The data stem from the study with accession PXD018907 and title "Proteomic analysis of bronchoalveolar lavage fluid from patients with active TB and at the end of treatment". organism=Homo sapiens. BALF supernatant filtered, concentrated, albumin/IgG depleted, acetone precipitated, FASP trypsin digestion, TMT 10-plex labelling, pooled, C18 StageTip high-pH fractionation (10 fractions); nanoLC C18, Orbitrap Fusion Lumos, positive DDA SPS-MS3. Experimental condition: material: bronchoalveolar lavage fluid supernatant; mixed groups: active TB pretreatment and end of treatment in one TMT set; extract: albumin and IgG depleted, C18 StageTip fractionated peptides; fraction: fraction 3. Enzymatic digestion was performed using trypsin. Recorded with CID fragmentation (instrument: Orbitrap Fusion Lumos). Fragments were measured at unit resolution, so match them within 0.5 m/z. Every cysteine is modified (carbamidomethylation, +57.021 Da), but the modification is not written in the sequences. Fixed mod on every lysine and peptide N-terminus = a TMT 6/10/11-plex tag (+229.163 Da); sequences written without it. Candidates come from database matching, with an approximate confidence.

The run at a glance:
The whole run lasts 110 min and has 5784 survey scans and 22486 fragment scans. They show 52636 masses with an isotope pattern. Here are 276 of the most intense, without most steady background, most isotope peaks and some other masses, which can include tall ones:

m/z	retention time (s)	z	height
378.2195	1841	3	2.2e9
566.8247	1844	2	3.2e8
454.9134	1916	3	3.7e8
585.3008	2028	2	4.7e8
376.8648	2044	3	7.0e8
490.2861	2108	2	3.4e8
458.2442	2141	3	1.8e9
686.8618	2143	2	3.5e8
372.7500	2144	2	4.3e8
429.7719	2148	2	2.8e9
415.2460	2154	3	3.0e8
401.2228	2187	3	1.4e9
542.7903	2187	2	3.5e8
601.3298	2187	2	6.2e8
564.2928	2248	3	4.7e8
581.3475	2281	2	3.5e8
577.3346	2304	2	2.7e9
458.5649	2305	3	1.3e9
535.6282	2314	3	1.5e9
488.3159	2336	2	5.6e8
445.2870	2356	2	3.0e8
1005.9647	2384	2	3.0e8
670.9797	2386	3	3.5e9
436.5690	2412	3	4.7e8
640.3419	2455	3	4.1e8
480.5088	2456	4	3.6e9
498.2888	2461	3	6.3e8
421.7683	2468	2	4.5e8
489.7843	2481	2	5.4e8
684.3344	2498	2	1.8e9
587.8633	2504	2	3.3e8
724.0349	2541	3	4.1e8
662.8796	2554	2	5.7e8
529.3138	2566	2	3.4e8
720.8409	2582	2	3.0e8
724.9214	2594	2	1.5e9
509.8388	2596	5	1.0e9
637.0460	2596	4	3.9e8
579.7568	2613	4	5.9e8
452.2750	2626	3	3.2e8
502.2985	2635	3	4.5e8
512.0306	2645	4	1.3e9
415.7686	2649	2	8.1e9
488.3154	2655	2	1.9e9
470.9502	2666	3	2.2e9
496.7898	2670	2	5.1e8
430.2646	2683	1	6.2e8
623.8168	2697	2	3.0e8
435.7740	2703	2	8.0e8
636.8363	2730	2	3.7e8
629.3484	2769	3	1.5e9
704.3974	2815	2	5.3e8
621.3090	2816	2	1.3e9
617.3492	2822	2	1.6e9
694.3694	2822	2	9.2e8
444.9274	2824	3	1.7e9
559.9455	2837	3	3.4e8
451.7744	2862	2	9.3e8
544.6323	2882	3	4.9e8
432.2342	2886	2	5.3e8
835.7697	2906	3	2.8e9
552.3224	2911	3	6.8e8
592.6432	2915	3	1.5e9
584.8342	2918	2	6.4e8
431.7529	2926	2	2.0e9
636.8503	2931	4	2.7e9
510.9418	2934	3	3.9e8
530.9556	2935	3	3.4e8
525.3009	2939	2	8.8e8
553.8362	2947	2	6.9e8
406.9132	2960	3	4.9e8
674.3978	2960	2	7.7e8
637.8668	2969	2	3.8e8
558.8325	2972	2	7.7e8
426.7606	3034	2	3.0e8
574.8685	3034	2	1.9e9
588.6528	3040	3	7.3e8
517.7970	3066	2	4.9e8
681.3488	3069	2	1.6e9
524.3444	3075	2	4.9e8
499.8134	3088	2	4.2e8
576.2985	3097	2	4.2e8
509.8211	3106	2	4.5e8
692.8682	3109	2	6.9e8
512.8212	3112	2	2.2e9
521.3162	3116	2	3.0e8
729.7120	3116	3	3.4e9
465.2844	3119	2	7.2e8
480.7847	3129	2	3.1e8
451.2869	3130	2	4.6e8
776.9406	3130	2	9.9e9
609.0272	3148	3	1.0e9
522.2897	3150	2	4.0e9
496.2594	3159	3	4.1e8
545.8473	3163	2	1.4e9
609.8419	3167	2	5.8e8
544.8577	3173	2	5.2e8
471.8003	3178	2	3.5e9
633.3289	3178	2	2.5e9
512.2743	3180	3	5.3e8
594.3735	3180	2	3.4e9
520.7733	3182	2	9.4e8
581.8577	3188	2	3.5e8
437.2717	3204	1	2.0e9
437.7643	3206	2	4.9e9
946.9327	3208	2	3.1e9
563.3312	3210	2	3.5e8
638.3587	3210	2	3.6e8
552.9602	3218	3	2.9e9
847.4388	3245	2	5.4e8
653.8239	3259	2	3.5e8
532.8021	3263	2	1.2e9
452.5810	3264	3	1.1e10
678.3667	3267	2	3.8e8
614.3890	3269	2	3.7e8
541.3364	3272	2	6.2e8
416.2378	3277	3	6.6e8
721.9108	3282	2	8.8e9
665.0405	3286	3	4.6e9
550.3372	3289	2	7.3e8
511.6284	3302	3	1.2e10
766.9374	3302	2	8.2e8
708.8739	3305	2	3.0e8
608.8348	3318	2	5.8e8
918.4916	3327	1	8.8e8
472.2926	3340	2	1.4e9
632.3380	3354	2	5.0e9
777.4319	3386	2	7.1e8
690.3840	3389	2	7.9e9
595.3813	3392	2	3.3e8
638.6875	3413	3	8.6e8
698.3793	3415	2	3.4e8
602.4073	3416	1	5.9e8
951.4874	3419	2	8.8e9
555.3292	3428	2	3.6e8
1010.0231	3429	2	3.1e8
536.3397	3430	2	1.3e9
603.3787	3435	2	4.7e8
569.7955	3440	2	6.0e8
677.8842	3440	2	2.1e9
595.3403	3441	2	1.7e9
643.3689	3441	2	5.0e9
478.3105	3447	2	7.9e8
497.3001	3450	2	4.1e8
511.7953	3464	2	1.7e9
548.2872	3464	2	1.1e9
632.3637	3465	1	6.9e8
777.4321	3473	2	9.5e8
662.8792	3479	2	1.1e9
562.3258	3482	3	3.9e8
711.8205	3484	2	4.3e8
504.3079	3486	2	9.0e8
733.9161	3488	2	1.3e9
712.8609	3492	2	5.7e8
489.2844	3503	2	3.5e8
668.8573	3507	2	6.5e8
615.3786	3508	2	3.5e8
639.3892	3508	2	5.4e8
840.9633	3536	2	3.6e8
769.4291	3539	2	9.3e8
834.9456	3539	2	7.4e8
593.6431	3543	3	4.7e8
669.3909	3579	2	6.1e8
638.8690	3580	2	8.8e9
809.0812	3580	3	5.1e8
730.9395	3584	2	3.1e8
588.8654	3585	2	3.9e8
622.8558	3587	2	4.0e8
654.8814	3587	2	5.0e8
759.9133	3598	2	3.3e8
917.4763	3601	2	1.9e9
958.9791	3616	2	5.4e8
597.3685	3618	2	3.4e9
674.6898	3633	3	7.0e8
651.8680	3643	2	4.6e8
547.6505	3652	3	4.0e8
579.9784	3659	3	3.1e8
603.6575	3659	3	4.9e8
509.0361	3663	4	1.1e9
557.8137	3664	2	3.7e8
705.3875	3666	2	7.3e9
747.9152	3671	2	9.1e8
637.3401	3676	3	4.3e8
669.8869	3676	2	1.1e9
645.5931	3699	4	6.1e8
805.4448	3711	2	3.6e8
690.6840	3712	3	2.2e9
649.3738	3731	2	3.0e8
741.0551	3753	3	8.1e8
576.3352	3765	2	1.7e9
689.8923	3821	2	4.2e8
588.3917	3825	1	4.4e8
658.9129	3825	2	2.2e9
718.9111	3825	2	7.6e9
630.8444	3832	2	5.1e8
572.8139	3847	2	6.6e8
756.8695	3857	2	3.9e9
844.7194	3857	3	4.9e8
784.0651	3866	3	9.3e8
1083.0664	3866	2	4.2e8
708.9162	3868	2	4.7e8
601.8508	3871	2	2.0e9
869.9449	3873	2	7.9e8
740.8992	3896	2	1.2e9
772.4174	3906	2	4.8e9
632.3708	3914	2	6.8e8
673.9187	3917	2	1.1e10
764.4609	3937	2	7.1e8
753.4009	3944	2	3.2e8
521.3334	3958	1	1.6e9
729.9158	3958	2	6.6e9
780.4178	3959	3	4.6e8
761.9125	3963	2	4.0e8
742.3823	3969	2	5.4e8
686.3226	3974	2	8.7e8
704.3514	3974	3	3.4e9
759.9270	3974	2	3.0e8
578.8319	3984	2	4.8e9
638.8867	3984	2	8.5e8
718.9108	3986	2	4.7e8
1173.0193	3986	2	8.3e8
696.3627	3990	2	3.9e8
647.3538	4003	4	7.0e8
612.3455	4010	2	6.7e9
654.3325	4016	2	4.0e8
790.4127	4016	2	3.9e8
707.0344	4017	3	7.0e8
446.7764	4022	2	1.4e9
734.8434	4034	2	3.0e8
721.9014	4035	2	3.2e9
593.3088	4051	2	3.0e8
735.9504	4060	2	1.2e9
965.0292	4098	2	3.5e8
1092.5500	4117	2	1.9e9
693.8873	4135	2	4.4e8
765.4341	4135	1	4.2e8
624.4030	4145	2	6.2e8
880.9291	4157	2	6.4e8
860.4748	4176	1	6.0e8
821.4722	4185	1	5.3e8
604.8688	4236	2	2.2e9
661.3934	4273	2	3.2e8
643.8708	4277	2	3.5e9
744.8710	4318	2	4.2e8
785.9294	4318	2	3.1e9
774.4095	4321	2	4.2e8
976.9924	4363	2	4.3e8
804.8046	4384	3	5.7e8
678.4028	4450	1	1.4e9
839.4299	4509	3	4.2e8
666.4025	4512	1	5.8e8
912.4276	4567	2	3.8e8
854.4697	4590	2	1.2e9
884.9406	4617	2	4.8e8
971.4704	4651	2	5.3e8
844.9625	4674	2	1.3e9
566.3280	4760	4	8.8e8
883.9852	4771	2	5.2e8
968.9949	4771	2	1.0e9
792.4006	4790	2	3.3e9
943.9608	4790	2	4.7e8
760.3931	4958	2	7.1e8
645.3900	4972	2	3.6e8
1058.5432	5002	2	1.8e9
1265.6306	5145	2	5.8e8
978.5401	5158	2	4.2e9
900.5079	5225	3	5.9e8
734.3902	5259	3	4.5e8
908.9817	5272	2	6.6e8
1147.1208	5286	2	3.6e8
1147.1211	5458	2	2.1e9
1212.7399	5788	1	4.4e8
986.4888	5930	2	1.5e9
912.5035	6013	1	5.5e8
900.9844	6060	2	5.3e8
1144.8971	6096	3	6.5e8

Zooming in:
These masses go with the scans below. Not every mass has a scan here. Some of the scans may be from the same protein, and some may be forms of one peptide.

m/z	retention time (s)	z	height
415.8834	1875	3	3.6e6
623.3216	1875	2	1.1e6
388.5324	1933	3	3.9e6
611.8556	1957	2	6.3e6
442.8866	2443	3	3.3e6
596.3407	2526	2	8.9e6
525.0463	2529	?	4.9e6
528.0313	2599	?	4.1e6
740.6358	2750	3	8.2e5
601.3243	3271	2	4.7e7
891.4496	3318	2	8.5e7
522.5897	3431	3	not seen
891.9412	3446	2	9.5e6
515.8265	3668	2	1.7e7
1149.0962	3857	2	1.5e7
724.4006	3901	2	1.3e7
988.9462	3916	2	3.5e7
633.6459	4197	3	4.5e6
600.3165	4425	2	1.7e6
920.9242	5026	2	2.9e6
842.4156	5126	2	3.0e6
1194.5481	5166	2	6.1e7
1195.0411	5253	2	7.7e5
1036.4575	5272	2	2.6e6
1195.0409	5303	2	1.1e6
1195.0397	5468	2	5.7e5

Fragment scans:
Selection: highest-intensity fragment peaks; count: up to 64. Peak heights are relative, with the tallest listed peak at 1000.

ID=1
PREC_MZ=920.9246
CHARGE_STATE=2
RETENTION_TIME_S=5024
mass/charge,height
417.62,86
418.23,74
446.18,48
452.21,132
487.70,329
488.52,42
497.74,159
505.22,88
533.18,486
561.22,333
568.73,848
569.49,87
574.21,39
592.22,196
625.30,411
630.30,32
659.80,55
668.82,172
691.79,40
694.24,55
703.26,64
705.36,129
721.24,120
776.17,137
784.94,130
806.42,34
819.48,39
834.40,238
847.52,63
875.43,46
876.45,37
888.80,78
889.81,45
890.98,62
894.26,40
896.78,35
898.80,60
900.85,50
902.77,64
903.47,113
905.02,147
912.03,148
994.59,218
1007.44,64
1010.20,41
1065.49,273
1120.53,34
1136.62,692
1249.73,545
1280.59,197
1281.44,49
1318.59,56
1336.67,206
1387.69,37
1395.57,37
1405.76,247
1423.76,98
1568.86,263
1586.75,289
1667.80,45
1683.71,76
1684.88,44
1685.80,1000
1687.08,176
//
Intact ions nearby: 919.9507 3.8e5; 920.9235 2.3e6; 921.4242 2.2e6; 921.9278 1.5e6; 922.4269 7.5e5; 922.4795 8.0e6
Possible peptides: {"SEDCLCAALSSYVH": "99%"}
Peak annotations:
505.22,y4
592.22,y5
705.36,y6
776.17,y7
847.52,y8
1007.44,y9
1120.53,y10
1280.59,y11
446.18,b2
561.22,b3
721.24,b4
834.40,b5
994.59,b6
1065.49,b7
1136.62,b8
1249.73,b9
1336.67,b10
1423.76,b11
1586.75,b12
1685.80,b13
574.21,y5-H2O
703.26,b4-H2O
1318.59,b10-H2O
1405.76,b11-H2O
1568.86,b12-H2O
1667.80,b13-H2O
533.18,a3
806.42,a5
912.03,prec-H2O²⁺
1281.44,y11 isotope

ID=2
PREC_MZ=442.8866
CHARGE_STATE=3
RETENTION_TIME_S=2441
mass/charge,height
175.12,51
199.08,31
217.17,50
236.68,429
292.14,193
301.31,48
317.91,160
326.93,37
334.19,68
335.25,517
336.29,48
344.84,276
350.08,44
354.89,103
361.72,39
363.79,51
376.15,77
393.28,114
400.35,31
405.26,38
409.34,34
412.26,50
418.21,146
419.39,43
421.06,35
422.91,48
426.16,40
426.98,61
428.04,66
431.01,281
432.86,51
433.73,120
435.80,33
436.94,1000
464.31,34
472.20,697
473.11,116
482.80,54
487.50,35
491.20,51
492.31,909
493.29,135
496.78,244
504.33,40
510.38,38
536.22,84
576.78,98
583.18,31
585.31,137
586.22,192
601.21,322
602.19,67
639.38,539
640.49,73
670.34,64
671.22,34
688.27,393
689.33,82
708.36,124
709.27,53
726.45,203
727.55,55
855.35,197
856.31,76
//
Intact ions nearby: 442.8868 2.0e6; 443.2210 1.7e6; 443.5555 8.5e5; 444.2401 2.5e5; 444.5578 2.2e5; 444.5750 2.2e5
Possible peptides: {"YVFSEHCR": "99%"}
Peak annotations:
175.12,y1
335.25,y2
472.20,y3
236.68,y3²⁺
601.21,y4
301.31,y4²⁺
688.27,y5
344.84,y5²⁺
418.21,y6²⁺
393.28,b1
492.31,b2
639.38,b3
726.45,b4
363.79,b4²⁺
855.35,b5
496.78,b6²⁺
576.78,b7²⁺
292.14,y4-H2O²⁺
708.36,b4-H2O
354.89,b4-H2O²⁺
464.31,a2
436.94,prec-H2O³⁺
473.11,y3 isotope
493.29,b2 isotope
602.19,y4 isotope
640.49,b3 isotope
689.33,y5 isotope
709.27,b4-H2O isotope
727.55,b4 isotope
856.31,b5 isotope

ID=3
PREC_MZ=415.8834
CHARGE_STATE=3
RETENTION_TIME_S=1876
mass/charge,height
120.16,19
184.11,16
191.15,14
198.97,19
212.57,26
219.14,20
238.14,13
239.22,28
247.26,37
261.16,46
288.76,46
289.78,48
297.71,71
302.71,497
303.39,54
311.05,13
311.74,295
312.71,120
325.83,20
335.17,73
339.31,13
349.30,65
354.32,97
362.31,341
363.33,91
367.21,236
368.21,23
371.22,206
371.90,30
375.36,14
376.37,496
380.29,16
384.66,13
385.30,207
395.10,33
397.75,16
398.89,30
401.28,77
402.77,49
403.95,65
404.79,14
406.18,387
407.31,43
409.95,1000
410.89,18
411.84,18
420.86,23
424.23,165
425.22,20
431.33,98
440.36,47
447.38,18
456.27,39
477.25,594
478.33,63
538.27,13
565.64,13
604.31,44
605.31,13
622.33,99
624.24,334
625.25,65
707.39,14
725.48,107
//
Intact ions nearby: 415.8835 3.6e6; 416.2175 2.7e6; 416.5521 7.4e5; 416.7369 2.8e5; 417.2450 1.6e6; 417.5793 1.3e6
Possible peptides: {"HGPTFAACR": "99%"}
Peak annotations:
335.17,y2
406.18,y3
477.25,y4
239.22,y4²⁺
624.24,y5
725.48,y6
440.36,y8²⁺
367.21,b1
424.23,b2
261.16,b3²⁺
622.33,b4
311.74,b4²⁺
385.30,b5²⁺
420.86,b6²⁺
456.27,b7²⁺
354.32,y6-H2O²⁺
431.33,y8-H2O²⁺
604.31,b4-H2O
302.71,b4-H2O²⁺
376.37,b5-H2O²⁺
409.95,prec-H2O³⁺
368.21,b1 isotope
407.31,y3 isotope
425.22,b2 isotope
478.33,y4 isotope
605.31,b4-H2O isotope
625.25,y5 isotope

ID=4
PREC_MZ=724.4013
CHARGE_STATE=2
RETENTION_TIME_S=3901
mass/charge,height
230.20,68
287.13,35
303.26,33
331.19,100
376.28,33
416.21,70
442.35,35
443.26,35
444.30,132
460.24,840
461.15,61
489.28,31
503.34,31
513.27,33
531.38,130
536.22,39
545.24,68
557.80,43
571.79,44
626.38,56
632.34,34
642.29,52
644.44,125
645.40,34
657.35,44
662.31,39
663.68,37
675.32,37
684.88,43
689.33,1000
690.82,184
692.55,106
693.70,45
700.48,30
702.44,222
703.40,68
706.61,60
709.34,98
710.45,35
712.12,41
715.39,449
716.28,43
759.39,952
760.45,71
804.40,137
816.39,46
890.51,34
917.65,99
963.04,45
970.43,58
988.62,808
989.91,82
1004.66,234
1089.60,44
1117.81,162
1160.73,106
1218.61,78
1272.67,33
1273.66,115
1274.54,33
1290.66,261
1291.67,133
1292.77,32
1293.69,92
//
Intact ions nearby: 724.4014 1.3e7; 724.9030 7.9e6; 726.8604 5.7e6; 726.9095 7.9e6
Possible peptides: {"TLSLDGGDTAIR": "99%"}
Peak annotations:
460.24,y4
632.34,y6
689.33,y7
804.40,y8
917.65,y9
1004.66,y10
1117.81,y11
331.19,b1
444.30,b2
531.38,b3
644.44,b4
759.39,b5
816.39,b6
988.62,b8
1089.60,b9
1160.73,b10
1273.66,b11
442.35,y4-H2O
513.27,b3-H2O
626.38,b4-H2O
970.43,b8-H2O
303.26,a1
416.21,a2
503.34,a3
715.39,prec-H2O²⁺
461.15,y4 isotope
645.40,b4 isotope
760.45,b5 isotope
1274.54,b11 isotope

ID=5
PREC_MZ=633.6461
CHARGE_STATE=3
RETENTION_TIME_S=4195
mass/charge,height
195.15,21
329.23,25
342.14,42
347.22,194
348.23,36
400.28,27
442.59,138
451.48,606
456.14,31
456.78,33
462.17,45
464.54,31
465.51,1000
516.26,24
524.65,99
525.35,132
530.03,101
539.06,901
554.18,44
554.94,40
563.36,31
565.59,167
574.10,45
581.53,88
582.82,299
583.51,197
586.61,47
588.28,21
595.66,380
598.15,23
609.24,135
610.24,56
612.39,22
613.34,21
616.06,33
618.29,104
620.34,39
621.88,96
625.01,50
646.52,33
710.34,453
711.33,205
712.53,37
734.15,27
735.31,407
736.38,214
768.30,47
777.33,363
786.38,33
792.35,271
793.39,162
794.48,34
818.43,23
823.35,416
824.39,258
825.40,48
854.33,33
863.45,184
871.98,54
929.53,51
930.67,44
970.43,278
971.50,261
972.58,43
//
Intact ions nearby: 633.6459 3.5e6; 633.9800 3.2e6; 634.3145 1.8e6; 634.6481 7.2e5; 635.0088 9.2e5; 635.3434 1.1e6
Possible peptides: {"VAYGDGHFITFDGDR": "99%"}
Peak annotations:
347.22,y3
462.17,y4
609.24,y5
710.34,y6
823.35,y7
970.43,y8
554.18,y9²⁺
582.82,y10²⁺
329.23,b1
400.28,b2
563.36,b3
620.34,b4
735.31,b5
792.35,b6
929.53,b7
465.51,b7²⁺
539.06,b8²⁺
595.66,b9²⁺
777.33,b12²⁺
530.03,b8-H2O²⁺
610.24,y5 isotope
711.33,y6 isotope
736.38,b5 isotope
793.39,b6 isotope
824.39,y7 isotope

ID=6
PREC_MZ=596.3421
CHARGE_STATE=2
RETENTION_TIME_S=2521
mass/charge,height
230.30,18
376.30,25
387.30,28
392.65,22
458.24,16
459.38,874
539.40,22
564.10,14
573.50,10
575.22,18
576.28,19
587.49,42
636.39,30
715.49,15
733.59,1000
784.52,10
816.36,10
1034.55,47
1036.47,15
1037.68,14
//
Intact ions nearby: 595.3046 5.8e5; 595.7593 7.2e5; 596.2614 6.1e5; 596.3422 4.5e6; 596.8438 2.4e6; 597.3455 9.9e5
Possible peptides: {"GGDPPYK": "99%"}
Peak annotations:
376.30,y1
539.40,y2
636.39,y3
733.59,y4
459.38,b3
816.36,b6
587.49,prec-H2O²⁺

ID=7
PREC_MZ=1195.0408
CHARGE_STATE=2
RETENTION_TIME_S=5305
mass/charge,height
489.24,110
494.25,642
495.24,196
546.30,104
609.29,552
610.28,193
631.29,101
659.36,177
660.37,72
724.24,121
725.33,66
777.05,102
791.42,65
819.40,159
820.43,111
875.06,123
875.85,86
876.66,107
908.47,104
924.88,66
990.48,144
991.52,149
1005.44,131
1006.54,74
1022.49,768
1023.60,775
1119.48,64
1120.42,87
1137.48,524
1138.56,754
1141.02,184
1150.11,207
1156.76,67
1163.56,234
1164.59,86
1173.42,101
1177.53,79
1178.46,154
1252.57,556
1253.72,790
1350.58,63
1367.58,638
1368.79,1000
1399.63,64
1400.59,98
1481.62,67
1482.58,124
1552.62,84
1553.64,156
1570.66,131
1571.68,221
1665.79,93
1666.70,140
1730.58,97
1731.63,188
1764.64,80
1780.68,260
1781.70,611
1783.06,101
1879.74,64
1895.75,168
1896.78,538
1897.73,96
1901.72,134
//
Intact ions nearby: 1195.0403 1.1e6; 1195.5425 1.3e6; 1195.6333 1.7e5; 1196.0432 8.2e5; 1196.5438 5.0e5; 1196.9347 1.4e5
Possible peptides: {"VCGLCGNFDDNAIN(deam)DFATR": "98%"}
Peak annotations:
494.25,y4
609.29,y5
724.24,y6
908.47,y8
1022.49,y9
1252.57,y11
1399.63,y12
1570.66,y14
1730.58,y15
489.24,b2
546.30,b3
659.36,b4
819.40,b5
990.48,b7
1367.58,b10
1481.62,b11
1552.62,b12
1665.79,b13
1780.68,b14
1895.75,b15
1005.44,y9-NH3
1553.64,y14-NH3
1350.58,b10-NH3
631.29,a4
791.42,a5
1120.42,b8-NH3 or y10-NH3
1137.48,y10 or b8
495.24,y4 isotope
610.28,y5 isotope
660.37,b4 isotope
725.33,y6 isotope
1006.54,y9-NH3 isotope

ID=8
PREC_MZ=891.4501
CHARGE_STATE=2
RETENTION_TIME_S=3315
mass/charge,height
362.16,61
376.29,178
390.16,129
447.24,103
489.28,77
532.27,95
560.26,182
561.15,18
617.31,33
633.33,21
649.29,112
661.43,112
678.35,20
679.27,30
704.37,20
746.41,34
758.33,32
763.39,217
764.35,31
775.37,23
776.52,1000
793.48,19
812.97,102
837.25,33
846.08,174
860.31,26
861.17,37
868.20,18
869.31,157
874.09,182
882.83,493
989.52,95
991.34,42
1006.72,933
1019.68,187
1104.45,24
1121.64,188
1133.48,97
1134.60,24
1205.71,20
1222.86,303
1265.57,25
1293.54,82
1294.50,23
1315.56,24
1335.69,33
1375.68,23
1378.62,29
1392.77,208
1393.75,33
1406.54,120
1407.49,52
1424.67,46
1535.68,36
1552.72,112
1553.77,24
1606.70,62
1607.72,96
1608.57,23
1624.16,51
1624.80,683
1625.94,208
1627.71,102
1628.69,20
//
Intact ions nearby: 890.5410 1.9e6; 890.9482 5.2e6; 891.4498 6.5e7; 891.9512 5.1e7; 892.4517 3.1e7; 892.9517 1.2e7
Possible peptides: {"CGLTDNENCLK": "99%"}
Peak annotations:
376.29,y1
489.28,y2
649.29,y3
763.39,y4
1006.72,y6
1121.64,y7
1222.86,y8
1335.69,y9
1392.77,y10
390.16,b1
447.24,b2
560.26,b3
661.43,b4
776.52,b5
1019.68,b7
1133.48,b8
1293.54,b9
1406.54,b10
746.41,y4-NH3
989.52,y6-NH3
1104.45,y7-NH3
1205.71,y8-NH3
1375.68,y10-NH3
758.33,b5-H2O
362.16,a1
532.27,a3
633.33,a4
1265.57,a9
1378.62,a10
882.83,prec-H2O²⁺
561.15,b3 isotope
764.35,y4 isotope
1134.60,b8 isotope
1294.50,b9 isotope
1393.75,y10 isotope
1407.49,b10 isotope

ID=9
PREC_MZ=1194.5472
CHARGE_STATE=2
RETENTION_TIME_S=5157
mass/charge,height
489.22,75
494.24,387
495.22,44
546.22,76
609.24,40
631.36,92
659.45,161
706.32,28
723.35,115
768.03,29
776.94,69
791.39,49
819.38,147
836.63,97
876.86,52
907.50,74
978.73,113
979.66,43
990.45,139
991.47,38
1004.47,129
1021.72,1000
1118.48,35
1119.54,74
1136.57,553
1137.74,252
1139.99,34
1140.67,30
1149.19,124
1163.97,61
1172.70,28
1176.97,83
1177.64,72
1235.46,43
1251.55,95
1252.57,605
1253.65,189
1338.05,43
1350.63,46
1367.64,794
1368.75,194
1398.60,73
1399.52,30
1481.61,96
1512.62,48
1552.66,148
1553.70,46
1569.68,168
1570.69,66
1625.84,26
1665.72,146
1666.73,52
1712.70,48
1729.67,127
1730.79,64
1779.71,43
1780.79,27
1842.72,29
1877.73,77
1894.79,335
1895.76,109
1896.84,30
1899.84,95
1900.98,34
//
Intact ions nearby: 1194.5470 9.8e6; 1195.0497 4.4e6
Relative to scan 7, this peptide measures about 0.99 Da lighter. Recurring here: scan 7's b5, b7, b10, b11, b12, b13, y4 and y5.
Possible peptides: {"VCGLCGNFDDNAINDFATR": "99%"}
Peak annotations:
494.24,y4
609.24,y5
723.35,y6
907.50,y8
1136.57,y10
1251.55,y11
1398.60,y12
1512.62,y13
1569.68,y14
1729.67,y15
1842.72,y16
1899.84,y17
489.22,b2
546.22,b3
659.45,b4
819.38,b5
990.45,b7
1252.57,b9
1367.64,b10
1481.61,b11
1552.66,b12
1665.72,b13
1779.71,b14
1894.79,b15
706.32,y6-NH3
1004.47,y9-NH3
1118.48,y10-H2O
1712.70,y15-NH3
1235.46,b9-NH3
1350.63,b10-NH3
1877.73,b15-NH3
631.36,a4
791.39,a5
1021.72,y9 or y18-H2O²⁺
495.22,y4 isotope
991.47,b7 isotope
1137.74,y10 isotope
1253.65,b9 isotope
1368.75,b10 isotope
1399.52,y12 isotope
1553.70,b12 isotope
1570.69,y14 isotope
1666.73,b13 isotope
1730.79,y15 isotope
1780.79,b14 isotope
1895.76,b15 isotope
1900.98,y17 isotope

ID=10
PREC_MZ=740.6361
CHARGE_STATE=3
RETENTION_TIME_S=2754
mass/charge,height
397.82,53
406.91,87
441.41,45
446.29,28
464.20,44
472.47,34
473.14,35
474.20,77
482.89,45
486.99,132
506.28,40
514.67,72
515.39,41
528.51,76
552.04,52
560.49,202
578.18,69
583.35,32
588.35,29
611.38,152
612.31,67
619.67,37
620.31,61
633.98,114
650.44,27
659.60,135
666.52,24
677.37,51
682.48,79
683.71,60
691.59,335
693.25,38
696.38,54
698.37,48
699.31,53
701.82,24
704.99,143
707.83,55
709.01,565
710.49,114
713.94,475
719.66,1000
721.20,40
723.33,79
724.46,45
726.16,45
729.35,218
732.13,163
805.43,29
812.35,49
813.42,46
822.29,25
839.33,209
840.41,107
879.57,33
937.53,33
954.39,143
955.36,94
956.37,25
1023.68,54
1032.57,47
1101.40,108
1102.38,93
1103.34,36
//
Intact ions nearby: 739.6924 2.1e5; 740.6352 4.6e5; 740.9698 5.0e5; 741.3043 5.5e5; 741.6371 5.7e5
Possible peptides: {"PFHSNCM(ox)FDTCNCER": "99%"}
Peak annotations:
464.20,y3
578.18,y4
839.33,y6
954.39,y7
1101.40,y8
704.99,y10²⁺
805.43,y12²⁺
611.38,b3
698.37,b4
812.35,b5
406.91,b5²⁺
486.99,b6²⁺
560.49,b7²⁺
633.98,b8²⁺
691.59,b9²⁺
583.35,a3
612.31,b3 isotope
840.41,y6 isotope
955.36,y7 isotope
1102.38,y8 isotope

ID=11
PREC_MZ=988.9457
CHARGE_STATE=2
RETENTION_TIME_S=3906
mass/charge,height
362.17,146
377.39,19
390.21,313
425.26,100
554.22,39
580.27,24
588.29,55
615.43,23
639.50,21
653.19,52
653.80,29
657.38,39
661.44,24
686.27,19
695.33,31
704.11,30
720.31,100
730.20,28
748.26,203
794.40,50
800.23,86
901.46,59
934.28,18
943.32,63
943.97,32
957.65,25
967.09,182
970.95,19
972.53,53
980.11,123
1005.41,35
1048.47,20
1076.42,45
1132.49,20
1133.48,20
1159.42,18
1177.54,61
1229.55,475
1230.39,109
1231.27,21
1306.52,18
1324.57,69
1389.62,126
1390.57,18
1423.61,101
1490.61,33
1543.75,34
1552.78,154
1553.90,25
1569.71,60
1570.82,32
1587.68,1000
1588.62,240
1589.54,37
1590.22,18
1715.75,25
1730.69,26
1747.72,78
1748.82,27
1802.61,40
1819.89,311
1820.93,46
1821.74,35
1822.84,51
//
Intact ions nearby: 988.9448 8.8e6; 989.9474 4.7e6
Possible peptides: {"CPTCPCATFVEYSR": "99%"}
Peak annotations:
425.26,y3
554.22,y4
653.19,y5
800.23,y6
901.46,y7
972.53,y8
1132.49,y9
1229.55,y10
615.43,y10²⁺
1389.62,y11
695.33,y11²⁺
1490.61,y12
1587.68,y13
794.40,y13²⁺
390.21,b1
588.29,b3
748.26,b4
1005.41,b6
1076.42,b7
1177.54,b8
1324.57,b9
1423.61,b10
1552.78,b11
1715.75,b12
1569.71,y13-H2O
730.20,b4-H2O
1159.42,b8-H2O
1306.52,b9-H2O
362.17,a1
720.31,a4
980.11,prec-H2O²⁺
1230.39,y10 isotope
1390.57,y11 isotope
1553.90,b11 isotope
1570.82,y13-H2O isotope
1588.62,y13 isotope

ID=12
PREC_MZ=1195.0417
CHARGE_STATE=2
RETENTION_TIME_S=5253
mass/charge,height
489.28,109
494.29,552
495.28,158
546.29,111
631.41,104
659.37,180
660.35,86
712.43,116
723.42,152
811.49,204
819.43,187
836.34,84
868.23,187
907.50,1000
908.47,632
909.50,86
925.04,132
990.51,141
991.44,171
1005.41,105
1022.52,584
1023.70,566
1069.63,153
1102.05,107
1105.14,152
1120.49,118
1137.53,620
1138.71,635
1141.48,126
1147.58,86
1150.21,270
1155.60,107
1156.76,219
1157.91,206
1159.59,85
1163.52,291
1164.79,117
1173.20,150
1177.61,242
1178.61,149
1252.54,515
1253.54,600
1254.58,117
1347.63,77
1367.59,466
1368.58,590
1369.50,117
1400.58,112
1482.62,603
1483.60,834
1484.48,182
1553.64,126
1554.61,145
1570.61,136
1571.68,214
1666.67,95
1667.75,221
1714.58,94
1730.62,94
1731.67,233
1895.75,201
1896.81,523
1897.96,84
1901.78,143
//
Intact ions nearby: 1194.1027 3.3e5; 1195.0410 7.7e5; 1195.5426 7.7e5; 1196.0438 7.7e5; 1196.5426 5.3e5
The same precursor as scan 7. A modification may sit on another residue here, which would move the fragments between the two sites. The peaks in common include scan 7's b7, b10, b15, y4, y9, y11, y14 and y15.
Possible peptides: {"VCGLCGNFDDN(deam)AINDFATR": "99%"}
Peak annotations:
494.29,y4
723.42,y6
836.34,y7
907.50,y8
1022.52,y9
1252.54,y11
1570.61,y14
1730.62,y15
489.28,b2
546.29,b3
659.37,b4
819.43,b5
990.51,b7
1367.59,b10
1482.62,b11
1553.64,b12
1666.67,b13
1895.75,b15
1005.41,y9-NH3
631.41,a4
1120.49,b8-NH3 or y10-NH3
1137.53,y10 or b8
495.28,y4 isotope
660.35,b4 isotope
908.47,y8 isotope
1554.61,b12 isotope

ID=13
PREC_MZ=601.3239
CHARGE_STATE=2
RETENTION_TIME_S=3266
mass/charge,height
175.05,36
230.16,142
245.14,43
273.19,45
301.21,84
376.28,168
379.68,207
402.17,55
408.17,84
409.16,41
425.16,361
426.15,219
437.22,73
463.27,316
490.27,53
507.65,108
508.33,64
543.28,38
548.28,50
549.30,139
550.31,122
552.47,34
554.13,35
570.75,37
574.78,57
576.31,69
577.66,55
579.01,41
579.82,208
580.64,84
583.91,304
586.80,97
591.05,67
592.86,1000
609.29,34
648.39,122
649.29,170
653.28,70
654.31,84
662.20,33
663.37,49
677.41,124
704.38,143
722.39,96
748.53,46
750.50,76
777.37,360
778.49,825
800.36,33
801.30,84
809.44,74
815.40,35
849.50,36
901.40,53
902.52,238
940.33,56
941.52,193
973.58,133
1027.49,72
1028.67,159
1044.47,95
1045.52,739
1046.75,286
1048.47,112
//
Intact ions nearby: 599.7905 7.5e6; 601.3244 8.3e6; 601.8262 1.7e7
Against scan 11, this peptide measures about 775.24 Da lighter. Shared peaks include that scan's y3, y4, y5, y6 and y7. Moved by the same mass: scan 11's b7 to 301.21 (b1 here), b8 to 402.17 (b2 here), b9 to 549.30 (b3 here), b10 to 648.39 (b4 here), b11 to 777.37 (b5 here).
Possible peptides: {"ATFVEYSR": "99%"}
Peak annotations:
175.05,y1
425.16,y3
554.13,y4
653.28,y5
800.36,y6
901.40,y7
301.21,b1
402.17,b2
549.30,b3
648.39,b4
777.37,b5
940.33,b6
1027.49,b7
245.14,y2-NH3
408.17,y3-NH3
273.19,a1

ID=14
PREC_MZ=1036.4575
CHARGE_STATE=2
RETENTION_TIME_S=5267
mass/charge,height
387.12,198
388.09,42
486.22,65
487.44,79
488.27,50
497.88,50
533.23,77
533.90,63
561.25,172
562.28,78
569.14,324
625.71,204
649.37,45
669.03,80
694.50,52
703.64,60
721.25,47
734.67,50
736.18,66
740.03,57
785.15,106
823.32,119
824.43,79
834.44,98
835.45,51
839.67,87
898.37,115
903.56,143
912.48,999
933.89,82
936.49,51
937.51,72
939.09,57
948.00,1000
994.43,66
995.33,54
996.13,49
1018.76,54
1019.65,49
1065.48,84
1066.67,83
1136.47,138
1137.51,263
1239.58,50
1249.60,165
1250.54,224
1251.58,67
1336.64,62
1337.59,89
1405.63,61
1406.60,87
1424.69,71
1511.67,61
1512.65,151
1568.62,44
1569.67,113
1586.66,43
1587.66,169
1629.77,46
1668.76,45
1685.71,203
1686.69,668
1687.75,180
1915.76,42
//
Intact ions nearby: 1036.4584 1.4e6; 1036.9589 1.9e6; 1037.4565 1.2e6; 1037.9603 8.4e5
Compared with scan 1, the neutral mass is about 231.07 Da heavier. Shared peaks include scan 1's b5, b6, b7, b8, b9, b10, b12 and b13. Moved by the same mass: scan 1's y4 to 736.18 (y6 here), y5 to 823.32 (y7 here), y6 to 936.49 (y8 here), y11 to 1511.67 (y13 here).
Possible peptides: {"SEDCLCAALSSYVHAC": "99%"}
Peak annotations:
387.12,y3
486.22,y4
649.37,y5
736.18,y6
823.32,y7
936.49,y8
1511.67,y13
561.25,b3
721.25,b4
834.44,b5
994.43,b6
1065.48,b7
1136.47,b8
1249.60,b9
1336.64,b10
1586.66,b12
1685.71,b13
1405.63,b11-H2O
1406.60,b11-NH3
1568.62,b12-H2O
1569.67,b12-NH3
1668.76,b13-NH3
533.23,a3
388.09,y3 isotope
562.28,b3 isotope
824.43,y7 isotope
835.45,b5 isotope

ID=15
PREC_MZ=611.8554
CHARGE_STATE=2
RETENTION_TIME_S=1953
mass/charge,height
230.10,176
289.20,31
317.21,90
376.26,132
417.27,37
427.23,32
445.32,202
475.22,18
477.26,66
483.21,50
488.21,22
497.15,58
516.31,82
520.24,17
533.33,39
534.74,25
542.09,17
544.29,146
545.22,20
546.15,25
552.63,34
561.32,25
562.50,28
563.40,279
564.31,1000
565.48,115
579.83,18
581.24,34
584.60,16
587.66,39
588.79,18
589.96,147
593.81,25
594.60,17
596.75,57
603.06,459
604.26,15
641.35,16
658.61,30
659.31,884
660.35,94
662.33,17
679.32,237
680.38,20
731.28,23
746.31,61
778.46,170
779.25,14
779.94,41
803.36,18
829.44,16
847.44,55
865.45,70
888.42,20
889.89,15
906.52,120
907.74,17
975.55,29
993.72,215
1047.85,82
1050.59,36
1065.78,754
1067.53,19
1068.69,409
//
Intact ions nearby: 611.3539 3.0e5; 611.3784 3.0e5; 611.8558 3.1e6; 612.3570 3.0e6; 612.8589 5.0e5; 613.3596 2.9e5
Possible peptides: {"SQVDSTK": "99%"}
Peak annotations:
376.26,y1
477.26,y2
564.31,y3
679.32,y4
778.46,y5
906.52,y6
317.21,b1
445.32,b2
544.29,b3
659.31,b4
746.31,b5
847.44,b6
427.23,b2-H2O
641.35,b4-H2O
289.20,a1
417.27,a2
516.31,a3
603.06,prec-H2O²⁺
545.22,b3 isotope
565.48,y3 isotope
660.35,b4 isotope
680.38,y4 isotope

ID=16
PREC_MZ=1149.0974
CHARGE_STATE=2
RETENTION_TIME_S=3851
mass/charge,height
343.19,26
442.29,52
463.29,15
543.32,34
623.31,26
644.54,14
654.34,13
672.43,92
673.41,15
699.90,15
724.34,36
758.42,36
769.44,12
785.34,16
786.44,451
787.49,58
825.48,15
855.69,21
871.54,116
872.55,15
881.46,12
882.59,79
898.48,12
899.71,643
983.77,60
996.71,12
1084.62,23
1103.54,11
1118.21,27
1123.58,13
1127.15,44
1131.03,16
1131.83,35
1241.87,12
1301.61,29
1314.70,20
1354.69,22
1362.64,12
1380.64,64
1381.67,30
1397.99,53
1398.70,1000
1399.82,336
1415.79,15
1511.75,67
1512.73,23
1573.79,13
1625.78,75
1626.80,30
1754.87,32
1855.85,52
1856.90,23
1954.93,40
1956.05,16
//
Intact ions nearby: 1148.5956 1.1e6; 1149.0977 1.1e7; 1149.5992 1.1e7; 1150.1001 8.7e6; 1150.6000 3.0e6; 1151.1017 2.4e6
Possible peptides: {"IVTENIPCGTTGTTCSK": "99%"}
Peak annotations:
463.29,y2
623.31,y3
724.34,y4
825.48,y5
1084.62,y8
1301.61,y10
1398.70,y11
1511.75,y12
1625.78,y13
1754.87,y14
1855.85,y15
1954.93,y16
343.19,b1
442.29,b2
543.32,b3
672.43,b4
786.44,b5
899.71,b6
1314.70,b10
1415.79,b11
1573.79,b13
1123.58,y9-H2O
1380.64,y11-H2O
769.44,b5-NH3
758.42,a5
871.54,a6
673.41,b4 isotope
787.49,b5 isotope
1399.82,y11 isotope
1512.73,y12 isotope
1626.80,y13 isotope
1856.90,y15 isotope
1956.05,y16 isotope

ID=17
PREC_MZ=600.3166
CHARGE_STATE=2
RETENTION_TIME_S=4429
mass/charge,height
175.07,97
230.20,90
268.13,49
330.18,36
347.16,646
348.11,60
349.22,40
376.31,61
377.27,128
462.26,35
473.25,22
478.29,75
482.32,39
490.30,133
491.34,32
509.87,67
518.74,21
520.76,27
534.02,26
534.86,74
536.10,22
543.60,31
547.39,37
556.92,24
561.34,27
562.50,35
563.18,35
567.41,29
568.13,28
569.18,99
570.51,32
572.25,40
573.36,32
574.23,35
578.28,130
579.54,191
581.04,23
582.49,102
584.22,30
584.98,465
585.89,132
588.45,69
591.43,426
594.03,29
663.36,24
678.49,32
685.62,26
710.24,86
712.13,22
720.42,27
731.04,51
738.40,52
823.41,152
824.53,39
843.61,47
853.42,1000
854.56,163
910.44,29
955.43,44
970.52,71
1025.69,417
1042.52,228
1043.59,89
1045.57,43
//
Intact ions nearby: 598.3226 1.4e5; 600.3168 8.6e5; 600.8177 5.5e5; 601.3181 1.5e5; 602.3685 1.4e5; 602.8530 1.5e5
Against scan 5, the neutral mass is about 699.30 Da lighter. Shared peaks include scan 5's y3, y6 and y7.
Possible peptides: {"FITFDGDR": "99%"}
Peak annotations:
175.07,y1
347.16,y3
710.24,y6
823.41,y7
377.27,b1
490.30,b2
738.40,b4
853.42,b5
910.44,b6
1025.69,b7
330.18,y3-NH3
720.42,b4-H2O
491.34,b2 isotope
824.53,y7 isotope
854.56,b5 isotope

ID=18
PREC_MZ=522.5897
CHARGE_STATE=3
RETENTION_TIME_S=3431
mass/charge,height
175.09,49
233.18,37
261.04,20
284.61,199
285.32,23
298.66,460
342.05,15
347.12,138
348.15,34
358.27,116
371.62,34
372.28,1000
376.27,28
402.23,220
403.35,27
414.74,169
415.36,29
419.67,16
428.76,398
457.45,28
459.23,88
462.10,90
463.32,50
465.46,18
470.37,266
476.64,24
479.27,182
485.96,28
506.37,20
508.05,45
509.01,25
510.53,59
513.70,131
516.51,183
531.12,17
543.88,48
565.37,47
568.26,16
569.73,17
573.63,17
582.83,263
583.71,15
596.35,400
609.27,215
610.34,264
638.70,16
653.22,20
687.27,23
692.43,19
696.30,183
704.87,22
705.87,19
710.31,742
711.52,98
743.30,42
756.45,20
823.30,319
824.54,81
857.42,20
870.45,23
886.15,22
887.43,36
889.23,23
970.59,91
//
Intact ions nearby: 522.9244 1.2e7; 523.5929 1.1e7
Relative to scan 5, the neutral mass is about 333.17 Da lighter. Shared peaks include that scan's y3, y4, y5, y6, y7, y8 and y10²⁺. Moved by the same mass, divided by the ion's charge: that scan's b5 to 402.23 (b2 here), b6 to 459.23 (b3 here), b7 to 596.35 (b4 here), b7²⁺ to 298.66 (b4²⁺ here), b8²⁺ to 372.28 (b5²⁺ here).
Possible peptides: {"GDGHFITFDGDR": "99%"}
Peak annotations:
175.09,y1
347.12,y3
462.10,y4
609.27,y5
710.31,y6
823.30,y7
970.59,y8
485.96,y8²⁺
582.83,y10²⁺
402.23,b2
459.23,b3
596.35,b4
298.66,b4²⁺
743.30,b5
372.28,b5²⁺
428.76,b6²⁺
479.27,b7²⁺
610.34,b9²⁺
696.30,b11²⁺
470.37,b7-H2O²⁺
543.88,b8-H2O²⁺
687.27,b11-H2O²⁺
516.51,prec-H2O³⁺
403.35,b2 isotope

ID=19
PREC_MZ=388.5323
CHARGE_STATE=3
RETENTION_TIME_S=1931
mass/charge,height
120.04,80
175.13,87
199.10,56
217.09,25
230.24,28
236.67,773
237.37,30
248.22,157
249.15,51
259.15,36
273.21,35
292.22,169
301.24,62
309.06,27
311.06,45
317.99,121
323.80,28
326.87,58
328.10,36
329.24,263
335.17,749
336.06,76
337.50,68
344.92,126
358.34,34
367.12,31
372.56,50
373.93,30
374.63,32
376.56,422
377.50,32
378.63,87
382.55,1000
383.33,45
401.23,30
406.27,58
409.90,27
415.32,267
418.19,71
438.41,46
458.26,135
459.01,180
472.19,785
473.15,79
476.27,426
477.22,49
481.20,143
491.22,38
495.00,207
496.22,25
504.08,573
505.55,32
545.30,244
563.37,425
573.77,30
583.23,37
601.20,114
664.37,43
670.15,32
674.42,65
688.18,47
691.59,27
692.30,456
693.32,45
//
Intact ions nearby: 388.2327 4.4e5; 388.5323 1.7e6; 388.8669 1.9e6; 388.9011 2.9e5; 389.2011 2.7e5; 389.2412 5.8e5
Relative to scan 2, the neutral mass is about 163.06 Da lighter. Recurring here: that scan's y1, y2, y3, y3²⁺, y4, y5, y5²⁺ and y6²⁺. Shifted by that mass, divided by the ion's charge: scan 2's b2 to 329.24 (b1 here), b3 to 476.27 (b2 here), b4 to 563.37 (b3 here), b5 to 692.30 (b4 here), b6²⁺ to 415.32 (b5²⁺ here).
Possible peptides: {"VFSEHCR": "99%"}
Peak annotations:
175.13,y1
335.17,y2
472.19,y3
236.67,y3²⁺
601.20,y4
688.18,y5
344.92,y5²⁺
418.19,y6²⁺
329.24,b1
476.27,b2
563.37,b3
692.30,b4
415.32,b5²⁺
292.22,y4-H2O²⁺
458.26,b2-H2O
545.30,b3-H2O
382.55,prec-H2O³⁺
120.04,immonium F
473.15,y3 isotope
477.22,b2 isotope
693.32,b4 isotope

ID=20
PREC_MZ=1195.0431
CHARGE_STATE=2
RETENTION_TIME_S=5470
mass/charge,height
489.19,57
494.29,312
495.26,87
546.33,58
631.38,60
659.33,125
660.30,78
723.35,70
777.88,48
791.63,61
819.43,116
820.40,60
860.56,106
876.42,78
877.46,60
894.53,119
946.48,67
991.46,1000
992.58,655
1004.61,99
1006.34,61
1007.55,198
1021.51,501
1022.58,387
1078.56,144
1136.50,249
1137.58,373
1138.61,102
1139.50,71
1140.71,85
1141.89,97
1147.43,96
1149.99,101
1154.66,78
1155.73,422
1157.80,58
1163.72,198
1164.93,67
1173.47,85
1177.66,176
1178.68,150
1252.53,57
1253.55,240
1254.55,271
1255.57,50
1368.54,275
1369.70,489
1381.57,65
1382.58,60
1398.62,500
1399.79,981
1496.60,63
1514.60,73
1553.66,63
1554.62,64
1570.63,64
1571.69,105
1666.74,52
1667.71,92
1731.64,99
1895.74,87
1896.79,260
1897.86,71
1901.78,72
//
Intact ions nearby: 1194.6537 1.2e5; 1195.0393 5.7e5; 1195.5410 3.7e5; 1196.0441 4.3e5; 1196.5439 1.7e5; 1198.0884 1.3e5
The same precursor as scan 12, but 4 min later. A modification may sit on another residue here, which would move the fragments between the two sites. Shared peaks include that scan's b3, b4, b5, b13, b15, y4, y6 and y14.
Possible peptides: {"VCGLCGN(deam)FDDNAINDFATR": "99%"}
Peak annotations:
494.29,y4
723.35,y6
1021.51,y9
1136.50,y10
1398.62,y12
1570.63,y14
489.19,b2
546.33,b3
659.33,b4
819.43,b5
876.42,b6
991.46,b7
1253.55,b9
1368.54,b10
1666.74,b13
1895.74,b15
1381.57,y12-NH3
1496.60,y13-NH3
631.38,a4
495.26,y4 isotope
820.40,b5 isotope
992.58,b7 isotope
1022.58,y9 isotope
1382.58,y12-NH3 isotope

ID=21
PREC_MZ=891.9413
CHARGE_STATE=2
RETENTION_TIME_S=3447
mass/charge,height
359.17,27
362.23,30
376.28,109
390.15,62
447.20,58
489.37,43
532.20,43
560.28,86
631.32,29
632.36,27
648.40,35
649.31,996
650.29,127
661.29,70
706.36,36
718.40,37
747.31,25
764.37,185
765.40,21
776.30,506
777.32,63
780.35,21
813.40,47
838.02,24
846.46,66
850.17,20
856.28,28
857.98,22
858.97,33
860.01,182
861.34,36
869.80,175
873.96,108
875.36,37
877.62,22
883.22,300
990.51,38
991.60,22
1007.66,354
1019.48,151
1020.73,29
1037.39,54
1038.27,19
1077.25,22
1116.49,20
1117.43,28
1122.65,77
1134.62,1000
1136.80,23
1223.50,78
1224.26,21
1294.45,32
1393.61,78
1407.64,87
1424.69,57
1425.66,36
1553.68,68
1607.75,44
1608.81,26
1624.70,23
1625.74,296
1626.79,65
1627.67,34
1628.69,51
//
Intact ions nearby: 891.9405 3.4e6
Against scan 8, this peptide measures about 0.98 Da heavier. Recurring here: scan 8's b2, b3, b4, b5, b7, y1, y2 and y3.
Possible peptides: {"CGLTDNEN(deam)CLK": "99%"}
Peak annotations:
376.28,y1
489.37,y2
649.31,y3
764.37,y4
1007.66,y6
1122.65,y7
1223.50,y8
1393.61,y10
390.15,b1
447.20,b2
560.28,b3
661.29,b4
776.30,b5
1019.48,b7
1134.62,b8
1294.45,b9
1407.64,b10
359.17,y1-NH3
631.32,y3-H2O
747.31,y4-NH3
875.36,y5-H2O
990.51,y6-NH3
1116.49,b8-H2O
1117.43,b8-NH3
362.23,a1
532.20,a3
883.22,prec-H2O²⁺
650.29,y3 isotope
765.40,y4 isotope
777.32,b5 isotope
991.60,y6-NH3 isotope

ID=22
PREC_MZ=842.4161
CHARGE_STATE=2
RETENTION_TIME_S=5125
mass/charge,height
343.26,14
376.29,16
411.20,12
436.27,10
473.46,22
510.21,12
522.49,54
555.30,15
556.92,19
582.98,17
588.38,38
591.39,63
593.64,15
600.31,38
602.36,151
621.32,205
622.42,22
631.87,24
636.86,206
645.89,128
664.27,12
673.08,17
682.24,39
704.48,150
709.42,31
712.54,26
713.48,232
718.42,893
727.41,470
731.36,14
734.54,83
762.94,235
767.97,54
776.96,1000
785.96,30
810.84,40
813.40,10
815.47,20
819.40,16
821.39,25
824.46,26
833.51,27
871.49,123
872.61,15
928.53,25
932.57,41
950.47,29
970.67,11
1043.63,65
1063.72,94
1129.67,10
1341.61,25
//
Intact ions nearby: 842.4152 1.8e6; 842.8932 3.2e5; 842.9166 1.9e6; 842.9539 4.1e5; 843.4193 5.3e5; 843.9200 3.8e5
Possible peptides: {"LYDLHGDCSYVL": "99%"}
Peak annotations:
950.47,y8
1063.72,y9
1341.61,y11
621.32,b3
734.54,b4
871.49,b5
928.53,b6
1043.63,b7
522.49,b7²⁺
602.36,b8²⁺
645.89,b9²⁺
727.41,b10²⁺
776.96,b11²⁺
932.57,y8-H2O
636.86,b9-H2O²⁺
718.42,b10-H2O²⁺
833.51,prec-H2O²⁺
622.42,b3 isotope
872.61,b5 isotope

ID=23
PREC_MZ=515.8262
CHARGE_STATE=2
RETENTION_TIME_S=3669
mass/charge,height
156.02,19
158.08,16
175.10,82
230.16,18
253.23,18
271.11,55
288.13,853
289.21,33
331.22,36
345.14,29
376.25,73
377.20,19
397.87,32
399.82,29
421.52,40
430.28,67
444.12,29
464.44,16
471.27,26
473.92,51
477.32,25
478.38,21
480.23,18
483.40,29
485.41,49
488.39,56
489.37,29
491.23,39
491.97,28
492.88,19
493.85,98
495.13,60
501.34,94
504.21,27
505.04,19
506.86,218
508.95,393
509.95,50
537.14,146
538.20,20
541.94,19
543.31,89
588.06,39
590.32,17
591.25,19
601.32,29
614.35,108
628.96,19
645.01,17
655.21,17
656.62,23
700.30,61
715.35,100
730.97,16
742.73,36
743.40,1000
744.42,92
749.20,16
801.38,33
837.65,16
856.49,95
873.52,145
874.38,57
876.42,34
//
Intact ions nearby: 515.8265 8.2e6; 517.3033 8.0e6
Possible peptides: {"TVLAELR": "99%"}
Peak annotations:
175.10,y1
288.13,y2
488.39,y4
601.32,y5
700.30,y6
331.22,b1
430.28,b2
543.31,b3
614.35,b4
743.40,b5
856.49,b6
271.11,y2-NH3
471.27,y4-NH3
715.35,a5
506.86,prec-H2O²⁺
744.42,b5 isotope

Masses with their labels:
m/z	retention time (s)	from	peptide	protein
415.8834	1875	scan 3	HGPTFAACR	MUC5B
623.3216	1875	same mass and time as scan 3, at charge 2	HGPTFAACR	MUC5B
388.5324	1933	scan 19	VFSEHCR	MUC5B
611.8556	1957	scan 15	SQVDSTK	MUC5B
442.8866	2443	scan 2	YVFSEHCR	MUC5B
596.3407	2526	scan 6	GGDPPYK	MUC5B
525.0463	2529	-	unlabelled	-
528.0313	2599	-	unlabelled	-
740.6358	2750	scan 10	PFHSNCM(ox)FDTCNCER	MUC5B
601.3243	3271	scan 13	ATFVEYSR	MUC5B
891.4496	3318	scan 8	CGLTDNENCLK	MUC5B
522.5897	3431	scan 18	GDGHFITFDGDR	MUC5B
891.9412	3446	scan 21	CGLTDNEN(deam)CLK	MUC5B
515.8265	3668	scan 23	TVLAELR	MUC5B (or a close relative)
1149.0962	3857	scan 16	IVTENIPCGTTGTTCSK	MUC5B
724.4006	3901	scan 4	TLSLDGGDTAIR	MUC5B
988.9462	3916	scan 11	CPTCPCATFVEYSR	MUC5B
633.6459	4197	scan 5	VAYGDGHFITFDGDR	MUC5B
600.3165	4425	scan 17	FITFDGDR	MUC5B
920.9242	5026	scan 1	SEDCLCAALSSYVH	MUC5B (or a close relative)
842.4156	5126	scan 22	LYDLHGDCSYVL	MUC5B
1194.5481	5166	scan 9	VCGLCGNFDDNAINDFATR	MUC5B
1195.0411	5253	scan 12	VCGLCGNFDDN(deam)AINDFATR	MUC5B
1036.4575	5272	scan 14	SEDCLCAALSSYVHAC	MUC5B (or a close relative)
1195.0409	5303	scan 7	VCGLCGNFDDNAIN(deam)DFATR	MUC5B
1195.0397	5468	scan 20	VCGLCGN(deam)FDDNAINDFATR	MUC5B

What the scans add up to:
- Scans 1, 2, 3, 4, 5, 6, 7, 8, 9, 10, 11, 12, 13, 14, 15, 16, 17, 18, 19, 20, 21, 22 and 23: 19 peptides of Mucin-5B (MUC5B, Q9HC84). These scans cover residues 101-108, 294-307, 440-451, 461-467, 469-479, 482-493, 643-673, 896-910, 937-953, 979-985, 1022-1040 and 1089-1104 of its 5762 residues. 3 of the peptides could also come from a close relative.